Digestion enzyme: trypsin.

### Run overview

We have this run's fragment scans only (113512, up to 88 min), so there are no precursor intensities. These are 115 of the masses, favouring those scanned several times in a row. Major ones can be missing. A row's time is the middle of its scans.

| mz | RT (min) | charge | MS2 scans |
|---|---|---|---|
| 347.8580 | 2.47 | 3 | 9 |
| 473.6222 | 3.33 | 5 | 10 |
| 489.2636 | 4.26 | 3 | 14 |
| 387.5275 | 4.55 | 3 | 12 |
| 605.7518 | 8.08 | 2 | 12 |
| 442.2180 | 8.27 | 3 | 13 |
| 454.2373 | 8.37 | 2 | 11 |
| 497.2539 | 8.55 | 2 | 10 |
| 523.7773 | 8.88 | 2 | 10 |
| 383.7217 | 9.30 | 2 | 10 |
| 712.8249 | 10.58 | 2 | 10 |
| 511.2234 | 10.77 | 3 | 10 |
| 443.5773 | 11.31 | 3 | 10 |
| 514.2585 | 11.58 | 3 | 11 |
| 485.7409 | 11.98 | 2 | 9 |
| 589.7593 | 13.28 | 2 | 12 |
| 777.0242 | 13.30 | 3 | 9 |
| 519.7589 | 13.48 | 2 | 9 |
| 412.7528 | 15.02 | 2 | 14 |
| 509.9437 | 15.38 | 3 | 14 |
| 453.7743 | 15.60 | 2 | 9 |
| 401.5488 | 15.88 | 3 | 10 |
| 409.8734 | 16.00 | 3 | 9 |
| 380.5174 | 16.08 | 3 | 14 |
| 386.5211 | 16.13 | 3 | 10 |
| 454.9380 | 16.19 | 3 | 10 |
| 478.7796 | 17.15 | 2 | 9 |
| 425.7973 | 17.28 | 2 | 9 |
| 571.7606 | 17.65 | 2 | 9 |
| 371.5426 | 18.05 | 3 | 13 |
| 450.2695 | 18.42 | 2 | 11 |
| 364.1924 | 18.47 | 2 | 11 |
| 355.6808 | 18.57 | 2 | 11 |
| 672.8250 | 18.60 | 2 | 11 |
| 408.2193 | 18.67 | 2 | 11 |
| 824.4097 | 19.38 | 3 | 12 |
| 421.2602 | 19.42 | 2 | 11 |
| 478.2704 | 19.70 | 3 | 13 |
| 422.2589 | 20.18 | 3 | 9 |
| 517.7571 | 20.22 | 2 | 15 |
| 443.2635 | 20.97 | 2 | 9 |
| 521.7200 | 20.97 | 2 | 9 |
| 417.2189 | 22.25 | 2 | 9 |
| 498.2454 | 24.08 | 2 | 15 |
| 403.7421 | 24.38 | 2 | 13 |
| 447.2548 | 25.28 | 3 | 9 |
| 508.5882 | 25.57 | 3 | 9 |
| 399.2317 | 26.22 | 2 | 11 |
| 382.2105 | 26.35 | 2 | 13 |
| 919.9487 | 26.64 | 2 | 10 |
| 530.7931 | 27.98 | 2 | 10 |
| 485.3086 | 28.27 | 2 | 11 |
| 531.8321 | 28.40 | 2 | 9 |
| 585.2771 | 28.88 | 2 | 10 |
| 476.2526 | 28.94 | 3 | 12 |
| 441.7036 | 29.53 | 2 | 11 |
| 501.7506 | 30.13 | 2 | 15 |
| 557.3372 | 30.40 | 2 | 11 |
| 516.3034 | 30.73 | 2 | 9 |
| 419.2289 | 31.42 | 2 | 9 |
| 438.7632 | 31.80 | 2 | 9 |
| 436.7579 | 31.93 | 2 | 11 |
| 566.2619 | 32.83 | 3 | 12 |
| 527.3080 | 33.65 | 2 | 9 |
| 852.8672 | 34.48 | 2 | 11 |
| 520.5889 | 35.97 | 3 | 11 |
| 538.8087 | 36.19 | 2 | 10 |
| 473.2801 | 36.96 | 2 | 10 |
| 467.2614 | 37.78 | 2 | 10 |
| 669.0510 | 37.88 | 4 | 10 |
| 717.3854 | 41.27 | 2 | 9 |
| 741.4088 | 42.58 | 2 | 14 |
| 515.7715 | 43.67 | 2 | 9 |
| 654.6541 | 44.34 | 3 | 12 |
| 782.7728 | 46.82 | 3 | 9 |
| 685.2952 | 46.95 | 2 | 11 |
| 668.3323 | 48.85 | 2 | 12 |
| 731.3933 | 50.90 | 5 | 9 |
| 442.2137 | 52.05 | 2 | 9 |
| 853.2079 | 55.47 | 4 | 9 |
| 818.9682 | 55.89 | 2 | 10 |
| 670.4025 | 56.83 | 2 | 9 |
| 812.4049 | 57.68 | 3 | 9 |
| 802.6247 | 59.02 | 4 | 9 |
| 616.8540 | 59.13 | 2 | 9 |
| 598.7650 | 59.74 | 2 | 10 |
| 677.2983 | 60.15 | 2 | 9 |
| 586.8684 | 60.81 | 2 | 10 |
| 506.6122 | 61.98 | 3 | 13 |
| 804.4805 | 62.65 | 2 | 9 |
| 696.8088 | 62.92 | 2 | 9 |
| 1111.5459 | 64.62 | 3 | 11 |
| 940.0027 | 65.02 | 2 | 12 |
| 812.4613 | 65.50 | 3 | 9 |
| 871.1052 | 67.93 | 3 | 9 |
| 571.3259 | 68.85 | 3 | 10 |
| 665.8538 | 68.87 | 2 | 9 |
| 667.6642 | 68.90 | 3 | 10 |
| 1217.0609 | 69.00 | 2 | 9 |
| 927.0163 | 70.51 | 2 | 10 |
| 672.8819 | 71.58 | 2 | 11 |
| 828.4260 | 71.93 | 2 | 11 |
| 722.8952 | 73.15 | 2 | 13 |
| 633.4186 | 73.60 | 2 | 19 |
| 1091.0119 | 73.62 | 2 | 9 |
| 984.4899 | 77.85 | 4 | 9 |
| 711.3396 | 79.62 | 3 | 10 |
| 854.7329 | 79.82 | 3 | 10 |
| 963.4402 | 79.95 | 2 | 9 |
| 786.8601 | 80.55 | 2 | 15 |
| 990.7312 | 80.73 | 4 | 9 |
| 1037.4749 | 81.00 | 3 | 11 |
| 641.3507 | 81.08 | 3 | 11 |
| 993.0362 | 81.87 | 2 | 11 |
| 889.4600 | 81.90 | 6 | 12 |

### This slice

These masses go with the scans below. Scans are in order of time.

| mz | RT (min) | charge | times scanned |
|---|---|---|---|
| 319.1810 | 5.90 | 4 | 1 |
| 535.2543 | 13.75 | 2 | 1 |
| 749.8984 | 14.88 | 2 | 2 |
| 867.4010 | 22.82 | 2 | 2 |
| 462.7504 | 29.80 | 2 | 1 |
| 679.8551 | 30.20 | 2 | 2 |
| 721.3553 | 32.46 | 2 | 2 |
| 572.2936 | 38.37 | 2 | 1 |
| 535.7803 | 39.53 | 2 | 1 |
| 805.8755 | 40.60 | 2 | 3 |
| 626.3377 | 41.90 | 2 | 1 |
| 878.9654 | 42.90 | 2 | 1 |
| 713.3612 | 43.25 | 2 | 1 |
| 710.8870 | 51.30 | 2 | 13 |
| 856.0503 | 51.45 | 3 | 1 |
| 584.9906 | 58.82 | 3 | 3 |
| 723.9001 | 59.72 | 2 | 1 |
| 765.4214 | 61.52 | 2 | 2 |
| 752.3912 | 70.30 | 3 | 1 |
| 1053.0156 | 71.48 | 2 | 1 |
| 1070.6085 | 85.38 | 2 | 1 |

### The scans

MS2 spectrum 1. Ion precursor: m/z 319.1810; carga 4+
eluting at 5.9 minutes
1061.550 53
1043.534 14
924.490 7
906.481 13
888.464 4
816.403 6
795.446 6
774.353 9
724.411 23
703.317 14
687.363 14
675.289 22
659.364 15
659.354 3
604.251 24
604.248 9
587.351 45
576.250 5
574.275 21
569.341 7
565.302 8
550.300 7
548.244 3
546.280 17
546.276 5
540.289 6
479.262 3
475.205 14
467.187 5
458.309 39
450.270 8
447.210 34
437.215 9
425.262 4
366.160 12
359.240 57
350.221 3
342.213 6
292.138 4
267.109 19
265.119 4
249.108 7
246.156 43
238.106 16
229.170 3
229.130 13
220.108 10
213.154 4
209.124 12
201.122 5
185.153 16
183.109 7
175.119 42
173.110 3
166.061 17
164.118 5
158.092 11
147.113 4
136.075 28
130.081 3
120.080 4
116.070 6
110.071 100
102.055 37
Assigned peaks: 175.119 y1, 246.156 y2, 359.240 y3, 458.309 y4, 587.351 y5, 724.411 y6, 795.446 y7, 924.490 y8, 1061.550 y9, 350.221 b3, 479.262 b4, 550.300 b5, 687.363 b6, 816.403 b7, 158.092 y1-NH3, 229.130 y2-NH3, 342.213 y3-NH3, 569.341 y5-H2O, 906.481 y8-H2O, 1043.534 y9-H2O, 659.364 a6, 267.109 int HE, 437.215 int VHEA, 467.187 int EAHE, 475.205 int HEAH, 102.055 imm. E, 110.071 imm. H
Call: IVHEAHEVLAR
Reliability: 99%
Could also be: n/a

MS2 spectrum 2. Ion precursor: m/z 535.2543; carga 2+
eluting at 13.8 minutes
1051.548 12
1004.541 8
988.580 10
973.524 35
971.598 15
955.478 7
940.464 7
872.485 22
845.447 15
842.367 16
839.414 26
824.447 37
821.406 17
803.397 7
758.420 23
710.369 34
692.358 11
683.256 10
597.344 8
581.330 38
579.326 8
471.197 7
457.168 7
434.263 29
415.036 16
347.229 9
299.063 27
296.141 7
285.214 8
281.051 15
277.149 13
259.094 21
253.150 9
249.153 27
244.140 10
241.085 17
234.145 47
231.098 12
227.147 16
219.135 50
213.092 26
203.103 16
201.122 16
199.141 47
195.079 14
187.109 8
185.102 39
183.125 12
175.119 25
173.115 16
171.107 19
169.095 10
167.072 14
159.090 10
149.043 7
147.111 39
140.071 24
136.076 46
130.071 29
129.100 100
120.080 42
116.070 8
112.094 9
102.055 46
Assigned peaks: 147.111 y1, 234.145 y2, 347.229 y3, 434.263 y4, 581.330 y5, 710.369 y6, 839.414 y7, 940.464 y8, 231.098 b2, 692.358 y6-H2O, 821.406 y7-H2O, 102.055 a1, 203.103 a2, 120.080 imm. F
Call: ETEEFSISK
Reliability: 99%
Could also be: n/a

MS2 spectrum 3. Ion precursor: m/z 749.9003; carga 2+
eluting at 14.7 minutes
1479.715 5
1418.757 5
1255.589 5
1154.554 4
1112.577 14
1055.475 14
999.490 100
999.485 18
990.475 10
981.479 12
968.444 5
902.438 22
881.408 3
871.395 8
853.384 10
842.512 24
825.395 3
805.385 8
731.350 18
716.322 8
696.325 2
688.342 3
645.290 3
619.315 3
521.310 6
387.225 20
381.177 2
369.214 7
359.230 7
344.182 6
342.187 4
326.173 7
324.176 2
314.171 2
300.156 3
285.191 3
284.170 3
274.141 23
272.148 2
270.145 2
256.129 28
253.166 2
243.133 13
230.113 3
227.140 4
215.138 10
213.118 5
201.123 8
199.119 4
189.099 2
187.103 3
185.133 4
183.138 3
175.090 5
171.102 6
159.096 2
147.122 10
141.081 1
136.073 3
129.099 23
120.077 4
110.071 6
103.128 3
Assigned peaks: 284.170 y2, 619.315 y5, 805.385 y7, 902.438 y8, 999.490 y9, 1112.577 y10, 274.141 b3, 387.225 b4, 981.479 y9-H2O, 256.129 b3-H2O, 369.214 b4-H2O, 359.230 a4, 381.177 int PPGE, 645.290 int PPGETY, 110.071 imm. H
Call: SSVILPPGETYAHK
Reliability: 99%
Could also be: n/a

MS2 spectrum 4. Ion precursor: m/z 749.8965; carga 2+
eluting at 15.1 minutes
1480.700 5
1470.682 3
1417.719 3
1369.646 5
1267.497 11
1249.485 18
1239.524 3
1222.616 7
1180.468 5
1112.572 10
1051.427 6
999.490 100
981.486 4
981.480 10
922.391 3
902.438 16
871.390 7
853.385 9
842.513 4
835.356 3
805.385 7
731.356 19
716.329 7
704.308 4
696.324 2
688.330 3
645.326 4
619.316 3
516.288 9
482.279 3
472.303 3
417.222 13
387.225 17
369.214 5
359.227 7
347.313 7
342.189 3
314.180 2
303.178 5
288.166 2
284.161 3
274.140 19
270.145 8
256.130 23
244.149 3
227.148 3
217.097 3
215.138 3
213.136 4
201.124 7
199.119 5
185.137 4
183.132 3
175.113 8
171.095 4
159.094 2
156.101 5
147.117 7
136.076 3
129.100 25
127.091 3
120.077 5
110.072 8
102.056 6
Same precursor as scan 3 and at about the same time. The peaks in common include that scan's b3, b4, y5, y7, y8, y9 and y10.
Assigned peaks: 619.316 y5, 805.385 y7, 902.438 y8, 999.490 y9, 1112.572 y10, 274.140 b3, 387.225 b4, 981.480 y9-H2O, 256.130 b3-H2O, 369.214 b4-H2O, 359.227 a4, 102.056 imm. E, 110.072 imm. H, 136.076 imm. Y
Call: SSVILPPGETYAHK
Reliability: 90%
Could also be: n/a

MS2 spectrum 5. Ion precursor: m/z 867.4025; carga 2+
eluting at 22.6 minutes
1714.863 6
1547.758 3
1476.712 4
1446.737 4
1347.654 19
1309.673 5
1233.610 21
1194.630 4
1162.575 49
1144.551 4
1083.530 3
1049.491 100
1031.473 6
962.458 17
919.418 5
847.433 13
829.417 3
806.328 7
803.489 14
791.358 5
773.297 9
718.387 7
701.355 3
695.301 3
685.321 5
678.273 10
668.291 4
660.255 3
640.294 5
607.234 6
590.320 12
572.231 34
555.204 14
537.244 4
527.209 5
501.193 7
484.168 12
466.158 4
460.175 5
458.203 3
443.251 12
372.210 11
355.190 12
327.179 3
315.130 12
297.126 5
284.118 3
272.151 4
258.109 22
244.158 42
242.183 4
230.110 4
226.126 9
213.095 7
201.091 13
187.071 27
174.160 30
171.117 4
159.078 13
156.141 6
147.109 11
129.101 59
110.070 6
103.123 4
Assigned peaks: 718.387 y6, 847.433 y7, 962.458 y8, 1049.491 y9, 1162.575 y10, 1233.610 y11, 1347.654 y12, 1476.712 y13, 187.071 b2, 258.109 b3, 501.193 b5, 572.231 b6, 685.321 b7, 129.101 y1-H2O, 701.355 y6-NH3, 829.417 y7-H2O, 1031.473 y9-H2O, 1144.551 y10-H2O, 484.168 b5-NH3, 555.204 b6-NH3, 668.291 b7-NH3, 159.078 a2, 230.110 a3, 315.130 int AEN
Call: DAAENAISDEQFAQPK
Reliability: 99%
Could also be: n/a

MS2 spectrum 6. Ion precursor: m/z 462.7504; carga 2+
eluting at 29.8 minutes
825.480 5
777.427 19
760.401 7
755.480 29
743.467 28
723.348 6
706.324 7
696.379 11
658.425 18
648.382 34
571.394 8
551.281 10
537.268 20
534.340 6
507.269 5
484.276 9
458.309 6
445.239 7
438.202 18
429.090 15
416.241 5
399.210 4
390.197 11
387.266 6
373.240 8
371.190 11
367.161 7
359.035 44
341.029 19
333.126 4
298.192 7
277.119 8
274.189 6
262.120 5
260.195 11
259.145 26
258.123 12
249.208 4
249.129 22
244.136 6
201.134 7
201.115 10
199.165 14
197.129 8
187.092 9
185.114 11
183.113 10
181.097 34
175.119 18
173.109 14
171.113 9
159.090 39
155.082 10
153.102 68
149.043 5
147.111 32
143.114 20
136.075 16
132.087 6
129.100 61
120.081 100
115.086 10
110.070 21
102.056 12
Assigned peaks: 175.119 y1, 274.189 y2, 387.266 y3, 534.340 y4, 648.382 y5, 777.427 y6, 277.119 b2, 760.401 y6-NH3, 102.056 imm. E, 120.081 imm. F
Call: FENFIVR
Reliability: 90%
Could also be: n/a

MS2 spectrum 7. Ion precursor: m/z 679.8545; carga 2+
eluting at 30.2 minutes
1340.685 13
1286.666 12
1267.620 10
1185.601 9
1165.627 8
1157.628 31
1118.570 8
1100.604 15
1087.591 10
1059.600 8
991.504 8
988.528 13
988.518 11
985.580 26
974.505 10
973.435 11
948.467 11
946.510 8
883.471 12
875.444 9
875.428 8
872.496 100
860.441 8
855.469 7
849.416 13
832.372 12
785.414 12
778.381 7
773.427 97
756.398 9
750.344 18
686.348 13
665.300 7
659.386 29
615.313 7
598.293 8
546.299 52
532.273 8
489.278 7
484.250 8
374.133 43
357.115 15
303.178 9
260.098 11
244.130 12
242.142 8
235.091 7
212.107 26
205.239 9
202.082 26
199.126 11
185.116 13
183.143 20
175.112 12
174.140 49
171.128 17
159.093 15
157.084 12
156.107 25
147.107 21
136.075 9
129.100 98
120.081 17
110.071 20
Assigned peaks: 303.178 y3, 489.278 y5, 546.299 y6, 659.386 y7, 773.427 y8, 872.496 y9, 985.580 y10, 1100.604 y11, 1157.628 y12, 202.082 b2, 374.133 b4, 756.398 y8-NH3, 855.469 y9-NH3, 244.130 int GSV
Call: NSGDIVNLGSVAGR
Reliability: 99%
Could also be: n/a

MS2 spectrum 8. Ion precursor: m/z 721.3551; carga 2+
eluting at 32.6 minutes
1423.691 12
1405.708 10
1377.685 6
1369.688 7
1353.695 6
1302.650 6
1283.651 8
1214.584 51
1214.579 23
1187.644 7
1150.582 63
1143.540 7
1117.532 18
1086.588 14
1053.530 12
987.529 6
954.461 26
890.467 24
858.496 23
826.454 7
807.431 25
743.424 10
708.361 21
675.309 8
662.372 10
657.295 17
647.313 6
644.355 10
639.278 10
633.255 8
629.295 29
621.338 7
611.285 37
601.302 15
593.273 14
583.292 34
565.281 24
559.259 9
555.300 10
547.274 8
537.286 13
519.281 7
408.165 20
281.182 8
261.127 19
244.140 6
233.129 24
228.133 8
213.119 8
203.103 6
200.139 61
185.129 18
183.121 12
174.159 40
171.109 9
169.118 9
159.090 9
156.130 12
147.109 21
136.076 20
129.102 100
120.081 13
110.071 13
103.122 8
Assigned peaks: 621.338 y5, 708.361 y6, 807.431 y7, 954.461 y8, 1117.532 y9, 559.259 y9^2+, 1214.579 y10, 228.133 b2, 129.102 y1-H2O, 890.467 y8-CH4SO, 1053.530 y9-CH4SO, 1150.582 y10-CH4SO, 200.139 a2, 136.076 imm. Y
Call: NIPYM[+15.9949]VSDVM[+15.9949]IK
Reliability: 99%
Could also be: n/a

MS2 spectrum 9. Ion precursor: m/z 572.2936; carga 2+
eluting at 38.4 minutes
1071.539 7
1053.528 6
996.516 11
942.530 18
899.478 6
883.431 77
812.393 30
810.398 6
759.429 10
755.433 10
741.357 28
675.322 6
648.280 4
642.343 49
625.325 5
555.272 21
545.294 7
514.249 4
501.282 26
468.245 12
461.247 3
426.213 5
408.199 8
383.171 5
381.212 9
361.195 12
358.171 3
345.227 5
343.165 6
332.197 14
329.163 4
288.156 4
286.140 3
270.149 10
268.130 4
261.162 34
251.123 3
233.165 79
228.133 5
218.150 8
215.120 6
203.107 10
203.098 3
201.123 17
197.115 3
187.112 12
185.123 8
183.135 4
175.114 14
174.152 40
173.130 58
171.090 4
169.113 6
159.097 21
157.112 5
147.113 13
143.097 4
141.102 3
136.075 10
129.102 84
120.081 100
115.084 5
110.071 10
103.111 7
Assigned peaks: 147.113 y1, 218.150 y2, 381.212 y3, 468.245 y4, 555.272 y5, 741.357 y6, 812.393 y7, 883.431 y8, 996.516 y9, 261.162 b2, 332.197 b3, 129.102 y1-H2O, 201.123 y2-NH3, 233.165 a2, 329.163 int AAW, 120.081 imm. F, 136.075 imm. Y
Call: FLAAWSSYAK
Reliability: 99%
Could also be: n/a

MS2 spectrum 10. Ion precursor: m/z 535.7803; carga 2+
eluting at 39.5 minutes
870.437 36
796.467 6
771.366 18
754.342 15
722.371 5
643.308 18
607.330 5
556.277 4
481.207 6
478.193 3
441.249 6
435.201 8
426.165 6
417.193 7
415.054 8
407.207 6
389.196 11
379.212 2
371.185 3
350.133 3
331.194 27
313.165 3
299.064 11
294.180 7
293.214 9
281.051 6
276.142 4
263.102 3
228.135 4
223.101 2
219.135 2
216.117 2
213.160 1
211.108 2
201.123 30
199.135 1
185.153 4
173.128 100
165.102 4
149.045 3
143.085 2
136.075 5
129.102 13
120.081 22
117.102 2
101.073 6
Assigned peaks: 294.180 y2, 441.249 y3, 556.277 y4, 643.308 y5, 771.366 y6, 870.437 y7, 201.123 b2, 129.102 y1-H2O, 754.342 y6-NH3, 173.128 a2, 213.160 int LV, 228.135 int VQ, 263.102 int DF, 350.133 int SDF, 478.193 int QSDF, 120.081 imm. F
Call: SLVQSDFFK
Reliability: 99%
Could also be: n/a

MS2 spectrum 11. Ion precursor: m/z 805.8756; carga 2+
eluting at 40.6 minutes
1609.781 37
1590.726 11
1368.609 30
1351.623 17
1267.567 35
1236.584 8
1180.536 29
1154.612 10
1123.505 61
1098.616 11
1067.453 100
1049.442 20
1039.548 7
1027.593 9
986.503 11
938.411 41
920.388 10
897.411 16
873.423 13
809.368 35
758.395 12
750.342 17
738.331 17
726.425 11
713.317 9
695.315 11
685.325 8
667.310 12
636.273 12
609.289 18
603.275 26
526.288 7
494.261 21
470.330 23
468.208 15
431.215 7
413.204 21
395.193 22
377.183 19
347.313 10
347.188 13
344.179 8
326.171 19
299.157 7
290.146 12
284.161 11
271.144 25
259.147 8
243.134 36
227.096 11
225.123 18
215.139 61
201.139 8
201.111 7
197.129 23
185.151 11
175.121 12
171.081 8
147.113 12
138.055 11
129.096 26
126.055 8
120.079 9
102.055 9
Assigned peaks: 147.113 y1, 494.261 y4, 609.289 y5, 738.331 y6, 809.368 y7, 938.411 y8, 1067.453 y9, 1180.536 y10, 1267.567 y11, 1368.609 y12, 243.134 b2, 344.179 b3, 431.215 b4, 873.423 b8, 1049.442 y9-H2O, 225.123 b2-H2O, 326.171 b3-H2O, 413.204 b4-H2O, 526.288 b5-H2O, 102.055 a1, 215.139 a2, 120.079 imm. F
Call: ELTSIEEAEDFAEK
Reliability: 99%
Could also be: n/a

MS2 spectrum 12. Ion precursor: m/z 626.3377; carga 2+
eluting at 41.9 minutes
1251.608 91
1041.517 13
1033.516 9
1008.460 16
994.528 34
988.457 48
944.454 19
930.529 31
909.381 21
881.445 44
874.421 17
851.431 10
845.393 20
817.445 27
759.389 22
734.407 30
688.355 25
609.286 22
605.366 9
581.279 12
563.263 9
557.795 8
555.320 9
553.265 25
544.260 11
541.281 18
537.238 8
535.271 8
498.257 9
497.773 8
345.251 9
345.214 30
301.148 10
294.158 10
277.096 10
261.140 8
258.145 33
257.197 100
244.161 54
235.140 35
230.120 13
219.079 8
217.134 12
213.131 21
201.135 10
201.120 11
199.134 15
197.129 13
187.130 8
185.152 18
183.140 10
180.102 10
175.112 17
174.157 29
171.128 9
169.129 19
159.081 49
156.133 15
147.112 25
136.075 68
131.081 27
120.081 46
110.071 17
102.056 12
Assigned peaks: 147.112 y1, 345.214 y3, 605.366 y5, 734.407 y6, 881.445 y7, 994.528 y8, 497.773 y8^2+, 258.145 b3, 817.445 y7-CH4SO, 930.529 y8-CH4SO, 131.081 a2, 537.238 int LM[+15.9949]EF, 102.056 imm. E, 120.081 imm. F
Call: SAVLM[+15.9949]EFITPK
Reliability: 99%
Could also be: n/a

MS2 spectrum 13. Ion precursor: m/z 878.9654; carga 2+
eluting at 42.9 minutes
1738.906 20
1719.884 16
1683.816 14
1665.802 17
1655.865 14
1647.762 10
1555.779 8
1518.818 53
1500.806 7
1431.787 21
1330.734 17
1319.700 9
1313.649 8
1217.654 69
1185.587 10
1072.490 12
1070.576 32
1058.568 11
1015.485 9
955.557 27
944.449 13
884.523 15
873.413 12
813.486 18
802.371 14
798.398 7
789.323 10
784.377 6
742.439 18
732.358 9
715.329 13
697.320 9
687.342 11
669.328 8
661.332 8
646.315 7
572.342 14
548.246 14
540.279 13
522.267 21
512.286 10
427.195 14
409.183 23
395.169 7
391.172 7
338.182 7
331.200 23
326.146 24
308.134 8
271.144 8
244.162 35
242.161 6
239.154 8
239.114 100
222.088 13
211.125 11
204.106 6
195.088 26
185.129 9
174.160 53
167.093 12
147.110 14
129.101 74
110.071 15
Assigned peaks: 147.110 y1, 244.162 y2, 331.200 y3, 572.342 y5, 742.439 y7, 813.486 y8, 884.523 y9, 955.557 y10, 1070.576 y11, 1217.654 y12, 1330.734 y13, 1431.787 y14, 1518.818 y15, 1655.865 y16, 239.114 b2, 326.146 b3, 427.195 b4, 540.279 b5, 687.342 b6, 802.371 b7, 873.413 b8, 944.449 b9, 1015.485 b10, 1072.490 b11, 1185.587 b12, 1313.649 b13, 129.101 y1-H2O, 1500.806 y15-H2O, 308.134 b3-H2O, 409.183 b4-H2O, 522.267 b5-H2O, 669.328 b6-H2O, 784.377 b7-H2O, 512.286 a5, 110.071 imm. H
Call: THSTIFDAAAGIQLSPK
Reliability: 99%
Could also be: n/a

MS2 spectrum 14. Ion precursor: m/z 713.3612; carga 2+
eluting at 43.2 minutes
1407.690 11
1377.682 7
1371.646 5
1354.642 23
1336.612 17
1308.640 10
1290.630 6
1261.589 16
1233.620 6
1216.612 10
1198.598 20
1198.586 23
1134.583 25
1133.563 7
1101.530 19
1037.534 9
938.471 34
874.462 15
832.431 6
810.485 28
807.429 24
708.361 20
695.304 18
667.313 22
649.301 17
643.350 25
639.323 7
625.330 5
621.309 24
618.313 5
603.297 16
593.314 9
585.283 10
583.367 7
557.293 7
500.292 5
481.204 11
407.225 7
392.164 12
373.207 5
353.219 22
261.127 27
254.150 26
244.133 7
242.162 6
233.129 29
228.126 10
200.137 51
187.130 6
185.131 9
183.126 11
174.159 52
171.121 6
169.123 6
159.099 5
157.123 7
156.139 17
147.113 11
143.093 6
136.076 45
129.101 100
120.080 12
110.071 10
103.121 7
Compared with scan 8, this peptide measures about 15.99 Da lighter. Shared peaks include scan 8's y6 and y7. Shifted by that mass: scan 8's y8 to 938.471, y9 to 1101.530, y10 to 1198.586.
Assigned peaks: 147.113 y1, 708.361 y6, 807.429 y7, 938.471 y8, 1101.530 y9, 1198.586 y10, 129.101 y1-H2O, 1037.534 y9-CH4SO, 1134.583 y10-CH4SO, 1261.589 b11-H2O, 200.137 a2, 392.164 int PYM, 136.076 imm. Y
Call: NIPYMVSDVM[+15.9949]IK
Reliability: 99%
Could also be: n/a

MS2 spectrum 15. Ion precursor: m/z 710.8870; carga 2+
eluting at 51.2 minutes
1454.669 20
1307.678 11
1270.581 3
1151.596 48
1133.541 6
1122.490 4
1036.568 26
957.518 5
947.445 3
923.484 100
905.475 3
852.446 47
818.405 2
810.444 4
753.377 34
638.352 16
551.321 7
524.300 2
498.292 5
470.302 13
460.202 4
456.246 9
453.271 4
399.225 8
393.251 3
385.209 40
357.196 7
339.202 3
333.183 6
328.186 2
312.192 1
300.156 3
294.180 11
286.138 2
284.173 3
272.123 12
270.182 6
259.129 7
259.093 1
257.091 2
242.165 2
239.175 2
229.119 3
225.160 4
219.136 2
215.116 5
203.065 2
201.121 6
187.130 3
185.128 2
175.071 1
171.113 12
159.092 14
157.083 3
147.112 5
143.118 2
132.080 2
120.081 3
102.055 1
Assigned peaks: 147.112 y1, 294.180 y2, 393.251 y3, 551.321 y5, 638.352 y6, 753.377 y7, 852.446 y8, 923.484 y9, 1036.568 y10, 1151.596 y11, 1307.678 y13, 171.113 b2, 270.182 b3, 385.209 b4, 498.292 b5, 905.475 y9-H2O, 143.118 a2, 175.071 int DS-CO, 185.128 int IA, 201.121 int DI-CO, 203.065 int DS, 229.119 int DI, 272.123 int GVD, 286.138 int AVD, 300.156 int DIA, 328.186 int VDI, 399.225 int VDIA, 120.081 imm. F
Call: LGVDIAVDSTGVFK
Reliability: 99%
Could also be: n/a

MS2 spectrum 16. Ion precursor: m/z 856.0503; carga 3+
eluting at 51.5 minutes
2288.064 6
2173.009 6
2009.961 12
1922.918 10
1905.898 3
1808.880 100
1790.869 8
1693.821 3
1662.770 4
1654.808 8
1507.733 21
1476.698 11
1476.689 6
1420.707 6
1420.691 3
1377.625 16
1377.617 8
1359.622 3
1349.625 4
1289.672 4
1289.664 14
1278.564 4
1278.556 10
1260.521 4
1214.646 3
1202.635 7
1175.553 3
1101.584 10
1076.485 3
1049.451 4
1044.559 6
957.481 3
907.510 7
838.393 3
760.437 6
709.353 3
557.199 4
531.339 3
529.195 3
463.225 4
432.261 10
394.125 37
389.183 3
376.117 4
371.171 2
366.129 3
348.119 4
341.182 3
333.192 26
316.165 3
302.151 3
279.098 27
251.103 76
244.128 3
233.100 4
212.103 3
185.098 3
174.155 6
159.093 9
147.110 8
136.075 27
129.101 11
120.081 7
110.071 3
Assigned peaks: 147.110 y1, 333.192 y2, 432.261 y3, 760.437 y6, 907.510 y7, 1044.559 y8, 1101.584 y9, 1202.635 y10, 1289.664 y11, 1420.707 y12, 1507.733 y13, 1654.808 y14, 1808.880 y16, 1922.918 y17, 2009.961 y18, 2173.009 y19, 2288.064 y20, 279.098 b2, 394.125 b3, 129.101 y1-H2O, 316.165 y2-NH3, 1693.821 y15-H2O, 1790.869 y16-H2O, 1905.898 y17-NH3, 376.117 b3-H2O, 251.103 a2, 366.129 a3, 212.103 int NP, 302.151 int PGF, 389.183 int PGFS, 529.195 int YDYS, 110.071 imm. H, 120.081 imm. F, 136.075 imm. Y, 159.093 imm. W
Call: DYDYSNPGFSMSTGHFTQVVWK
Reliability: 99%
Could also be: n/a

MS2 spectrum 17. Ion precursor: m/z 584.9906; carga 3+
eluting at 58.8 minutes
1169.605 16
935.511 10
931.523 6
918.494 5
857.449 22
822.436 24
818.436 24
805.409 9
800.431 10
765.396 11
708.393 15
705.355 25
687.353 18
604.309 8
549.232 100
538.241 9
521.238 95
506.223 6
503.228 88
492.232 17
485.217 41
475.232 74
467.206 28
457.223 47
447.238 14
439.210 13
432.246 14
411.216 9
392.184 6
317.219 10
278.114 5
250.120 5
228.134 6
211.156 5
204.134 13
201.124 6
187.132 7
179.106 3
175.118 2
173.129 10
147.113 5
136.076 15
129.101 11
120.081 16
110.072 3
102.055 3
Assigned peaks: 147.113 y1, 204.134 y2, 317.219 y3, 432.246 y4, 708.393 y6, 822.436 y7, 935.511 y8, 604.309 b5, 705.355 b6, 818.436 b7, 931.523 b8, 129.101 y1-H2O, 805.409 y7-NH3, 918.494 y8-NH3, 687.353 b6-H2O, 800.431 b7-H2O, 392.184 int YID, 506.223 int QFET, 102.055 imm. E, 120.081 imm. F, 136.076 imm. Y
Call: KAQFETILNYIDIGK
Reliability: 99%
Could also be: n/a

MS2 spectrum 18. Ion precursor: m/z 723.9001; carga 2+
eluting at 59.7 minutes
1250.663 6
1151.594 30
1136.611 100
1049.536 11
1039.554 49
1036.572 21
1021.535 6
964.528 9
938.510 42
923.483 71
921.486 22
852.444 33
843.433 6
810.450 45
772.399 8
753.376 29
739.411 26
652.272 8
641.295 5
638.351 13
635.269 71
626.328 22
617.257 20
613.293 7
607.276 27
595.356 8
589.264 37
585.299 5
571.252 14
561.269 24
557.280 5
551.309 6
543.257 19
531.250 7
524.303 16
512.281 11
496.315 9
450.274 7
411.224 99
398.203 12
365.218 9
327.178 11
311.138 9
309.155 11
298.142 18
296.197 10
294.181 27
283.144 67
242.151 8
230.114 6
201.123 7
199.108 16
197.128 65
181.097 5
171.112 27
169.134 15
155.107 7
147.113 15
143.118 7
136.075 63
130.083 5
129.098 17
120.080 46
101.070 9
Against scan 15, this peptide measures about 26.03 Da heavier. Shared peaks include that scan's y1, y2, y6, y7, y8, y9, y10 and y11. Moved by the same mass: scan 15's b4 to 411.224.
Assigned peaks: 147.113 y1, 294.181 y2, 450.274 y4, 638.351 y6, 753.376 y7, 852.444 y8, 923.483 y9, 1036.572 y10, 1151.594 y11, 1250.663 y12, 197.128 b2, 296.197 b3, 411.224 b4, 524.303 b5, 169.134 a2, 496.315 a5, 120.080 imm. F
Call: [+26.0157]-LGVDIAVDSTGVFK
Reliability: 85%
Could also be: n/a

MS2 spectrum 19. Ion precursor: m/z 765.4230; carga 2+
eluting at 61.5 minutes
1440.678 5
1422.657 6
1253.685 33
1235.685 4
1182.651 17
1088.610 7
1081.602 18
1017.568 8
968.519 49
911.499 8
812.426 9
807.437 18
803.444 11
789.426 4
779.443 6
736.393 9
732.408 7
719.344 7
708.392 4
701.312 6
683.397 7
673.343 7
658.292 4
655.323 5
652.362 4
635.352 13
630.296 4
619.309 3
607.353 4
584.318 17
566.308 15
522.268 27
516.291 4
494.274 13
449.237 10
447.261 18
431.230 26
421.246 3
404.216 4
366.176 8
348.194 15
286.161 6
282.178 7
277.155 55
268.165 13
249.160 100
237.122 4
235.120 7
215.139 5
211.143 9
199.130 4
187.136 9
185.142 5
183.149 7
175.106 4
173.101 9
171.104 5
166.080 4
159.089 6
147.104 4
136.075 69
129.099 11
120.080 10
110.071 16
Assigned peaks: 237.122 y2, 447.261 y4, 584.318 y5, 812.426 y7, 911.499 y8, 968.519 y9, 1081.602 y10, 1182.651 y11, 1253.685 y12, 277.155 b2, 348.194 b3, 449.237 b4, 1235.685 y12-H2O, 431.230 b4-H2O, 249.160 a2, 421.246 a4, 183.149 int PL-CO, 211.143 int PL, 215.139 int TI, 235.120 int HP, 282.178 int PLA, 366.176 int EVH, 110.071 imm. H, 120.080 imm. F, 136.075 imm. Y
Call: YIATIGVEVHPLAF
Reliability: 99%
Could also be: n/a

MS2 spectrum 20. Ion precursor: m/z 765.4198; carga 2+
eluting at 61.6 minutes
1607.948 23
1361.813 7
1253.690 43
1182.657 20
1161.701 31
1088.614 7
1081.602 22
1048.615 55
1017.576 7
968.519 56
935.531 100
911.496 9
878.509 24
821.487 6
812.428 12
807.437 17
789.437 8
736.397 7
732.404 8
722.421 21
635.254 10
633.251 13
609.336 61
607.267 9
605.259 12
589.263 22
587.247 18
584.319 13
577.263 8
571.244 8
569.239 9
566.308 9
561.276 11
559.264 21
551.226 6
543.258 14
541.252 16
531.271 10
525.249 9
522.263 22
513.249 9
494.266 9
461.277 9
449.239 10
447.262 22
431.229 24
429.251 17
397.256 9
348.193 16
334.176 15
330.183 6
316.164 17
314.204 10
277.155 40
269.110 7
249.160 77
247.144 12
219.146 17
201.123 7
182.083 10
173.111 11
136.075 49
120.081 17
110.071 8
Same precursor as scan 19 and at about the same time. Shared peaks include that scan's y4, y5, y7, y8, y9, y10, y11 and y12.
Assigned peaks: 447.262 y4, 584.319 y5, 812.428 y7, 911.496 y8, 968.519 y9, 1081.602 y10, 1182.657 y11, 1253.690 y12, 277.155 b2, 348.193 b3, 449.239 b4, 429.251 y4-H2O, 330.183 b3-H2O, 431.229 b4-H2O, 249.160 a2, 110.071 imm. H, 120.081 imm. F, 136.075 imm. Y
Call: YIATIGVEVHPLAF
Reliability: 99%
Could also be: n/a

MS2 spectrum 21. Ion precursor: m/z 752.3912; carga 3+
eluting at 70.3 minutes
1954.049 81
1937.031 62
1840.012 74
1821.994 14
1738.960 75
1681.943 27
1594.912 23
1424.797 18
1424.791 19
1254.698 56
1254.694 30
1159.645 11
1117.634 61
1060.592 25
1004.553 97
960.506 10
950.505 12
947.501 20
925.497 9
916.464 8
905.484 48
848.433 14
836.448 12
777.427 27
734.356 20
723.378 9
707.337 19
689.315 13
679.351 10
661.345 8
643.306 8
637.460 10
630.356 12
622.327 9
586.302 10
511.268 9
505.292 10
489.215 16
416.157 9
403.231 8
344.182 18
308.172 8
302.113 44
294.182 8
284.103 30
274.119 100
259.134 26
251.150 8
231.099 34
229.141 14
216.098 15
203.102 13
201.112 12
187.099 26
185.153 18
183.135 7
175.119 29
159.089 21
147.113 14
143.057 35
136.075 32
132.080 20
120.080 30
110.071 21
Assigned peaks: 175.119 y1, 403.231 y3, 630.356 y5, 777.427 y6, 905.484 y7, 1004.553 y8, 1117.634 y9, 1254.694 y10, 1424.797 y12, 1594.912 y14, 1681.943 y15, 1738.960 y16, 1840.012 y17, 1954.049 y18, 302.113 b2, 416.157 b3, 1821.994 y17-H2O, 1937.031 y18-NH3, 284.103 b2-H2O, 274.119 a2, 216.098 int NT, 251.150 int LH, 308.172 int GLH, 110.071 imm. H, 120.080 imm. F, 159.089 imm. W
Call: DWNTGSGLGLHIVQFNILDR
Reliability: 99%
Could also be: n/a

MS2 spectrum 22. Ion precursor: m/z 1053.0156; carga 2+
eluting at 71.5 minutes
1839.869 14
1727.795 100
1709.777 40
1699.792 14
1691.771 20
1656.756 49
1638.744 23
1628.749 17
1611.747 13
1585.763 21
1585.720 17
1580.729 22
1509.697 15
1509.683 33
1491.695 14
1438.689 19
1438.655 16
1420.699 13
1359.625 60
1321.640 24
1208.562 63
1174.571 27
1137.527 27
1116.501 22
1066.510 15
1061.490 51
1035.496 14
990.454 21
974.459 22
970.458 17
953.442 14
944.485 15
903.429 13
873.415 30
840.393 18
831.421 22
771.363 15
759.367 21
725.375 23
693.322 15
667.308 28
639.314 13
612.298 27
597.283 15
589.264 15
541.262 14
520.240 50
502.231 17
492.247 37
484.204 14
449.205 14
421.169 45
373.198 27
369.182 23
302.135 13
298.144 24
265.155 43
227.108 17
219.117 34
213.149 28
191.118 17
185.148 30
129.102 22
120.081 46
Assigned peaks: 265.155 y2, 421.169 b4, 520.240 b5, 667.308 b6, 1116.501 b10, 1359.625 b12, 1585.720 b14, 1656.756 b15, 1727.795 b16, 1420.699 y13-H2O, 502.231 b5-H2O, 1438.655 b13-H2O, 1638.744 b15-H2O, 1709.777 b16-H2O, 191.118 a2, 492.247 a5, 639.314 a6, 1699.792 a16, 302.135 int SDV, 449.205 int SDVF, 120.081 imm. F
Call: FASDVFSTNFKDPEAAIVF
Reliability: 99%
Could also be: n/a

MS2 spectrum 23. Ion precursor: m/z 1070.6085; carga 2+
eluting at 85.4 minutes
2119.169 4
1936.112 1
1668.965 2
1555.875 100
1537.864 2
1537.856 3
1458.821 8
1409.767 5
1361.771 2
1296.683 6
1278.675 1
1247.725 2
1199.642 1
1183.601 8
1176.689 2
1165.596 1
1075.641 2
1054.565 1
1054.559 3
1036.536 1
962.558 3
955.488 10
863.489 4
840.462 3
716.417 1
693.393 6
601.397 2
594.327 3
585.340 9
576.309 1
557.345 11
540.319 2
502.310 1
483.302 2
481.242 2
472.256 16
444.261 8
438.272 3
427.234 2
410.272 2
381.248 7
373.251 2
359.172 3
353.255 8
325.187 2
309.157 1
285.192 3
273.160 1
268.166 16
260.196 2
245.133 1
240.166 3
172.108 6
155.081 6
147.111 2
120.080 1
Assigned peaks: 147.111 y1, 260.196 y2, 601.397 y5, 716.417 y6, 863.489 y7, 962.558 y8, 1075.641 y9, 1176.689 y10, 1247.725 y11, 1361.771 y12, 1458.821 y13, 1555.875 y14, 1668.965 y15, 1936.112 y18, 359.172 b4, 472.256 b5, 585.340 b6, 1537.864 y14-H2O, 444.261 a5, 557.345 a6, 155.081 int PG, 268.166 int PGL, 309.157 int PPN, 381.248 int PGLI, 481.242 int PPNAT, 594.327 int PPNATL, 120.080 imm. F
Call: GFPGLIPPNATLVFDVELLK
Reliability: 99%
Could also be: n/a

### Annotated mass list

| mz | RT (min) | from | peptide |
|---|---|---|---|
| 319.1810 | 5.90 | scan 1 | IVHEAHEVLAR |
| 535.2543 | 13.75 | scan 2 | ETEEFSISK |
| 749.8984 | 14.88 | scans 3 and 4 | SSVILPPGETYAHK |
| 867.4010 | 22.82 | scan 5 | DAAENAISDEQFAQPK |
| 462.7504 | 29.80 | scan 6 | FENFIVR |
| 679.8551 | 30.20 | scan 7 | NSGDIVNLGSVAGR |
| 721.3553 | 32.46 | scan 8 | NIPYM[+15.9949]VSDVM[+15.9949]IK |
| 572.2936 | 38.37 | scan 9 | FLAAWSSYAK |
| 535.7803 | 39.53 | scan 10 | SLVQSDFFK |
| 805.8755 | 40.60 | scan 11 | ELTSIEEAEDFAEK |
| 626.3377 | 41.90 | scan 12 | SAVLM[+15.9949]EFITPK |
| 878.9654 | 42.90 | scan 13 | THSTIFDAAAGIQLSPK |
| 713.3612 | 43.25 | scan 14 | NIPYMVSDVM[+15.9949]IK |
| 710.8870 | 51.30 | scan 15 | LGVDIAVDSTGVFK |
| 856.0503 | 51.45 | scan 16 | DYDYSNPGFSMSTGHFTQVVWK |
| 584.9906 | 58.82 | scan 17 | KAQFETILNYIDIGK |
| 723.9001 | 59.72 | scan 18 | [+26.0157]-LGVDIAVDSTGVFK |
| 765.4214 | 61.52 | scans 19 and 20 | YIATIGVEVHPLAF |
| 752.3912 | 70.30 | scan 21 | DWNTGSGLGLHIVQFNILDR |
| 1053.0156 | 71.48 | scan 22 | FASDVFSTNFKDPEAAIVF |
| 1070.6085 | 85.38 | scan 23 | GFPGLIPPNATLVFDVELLK |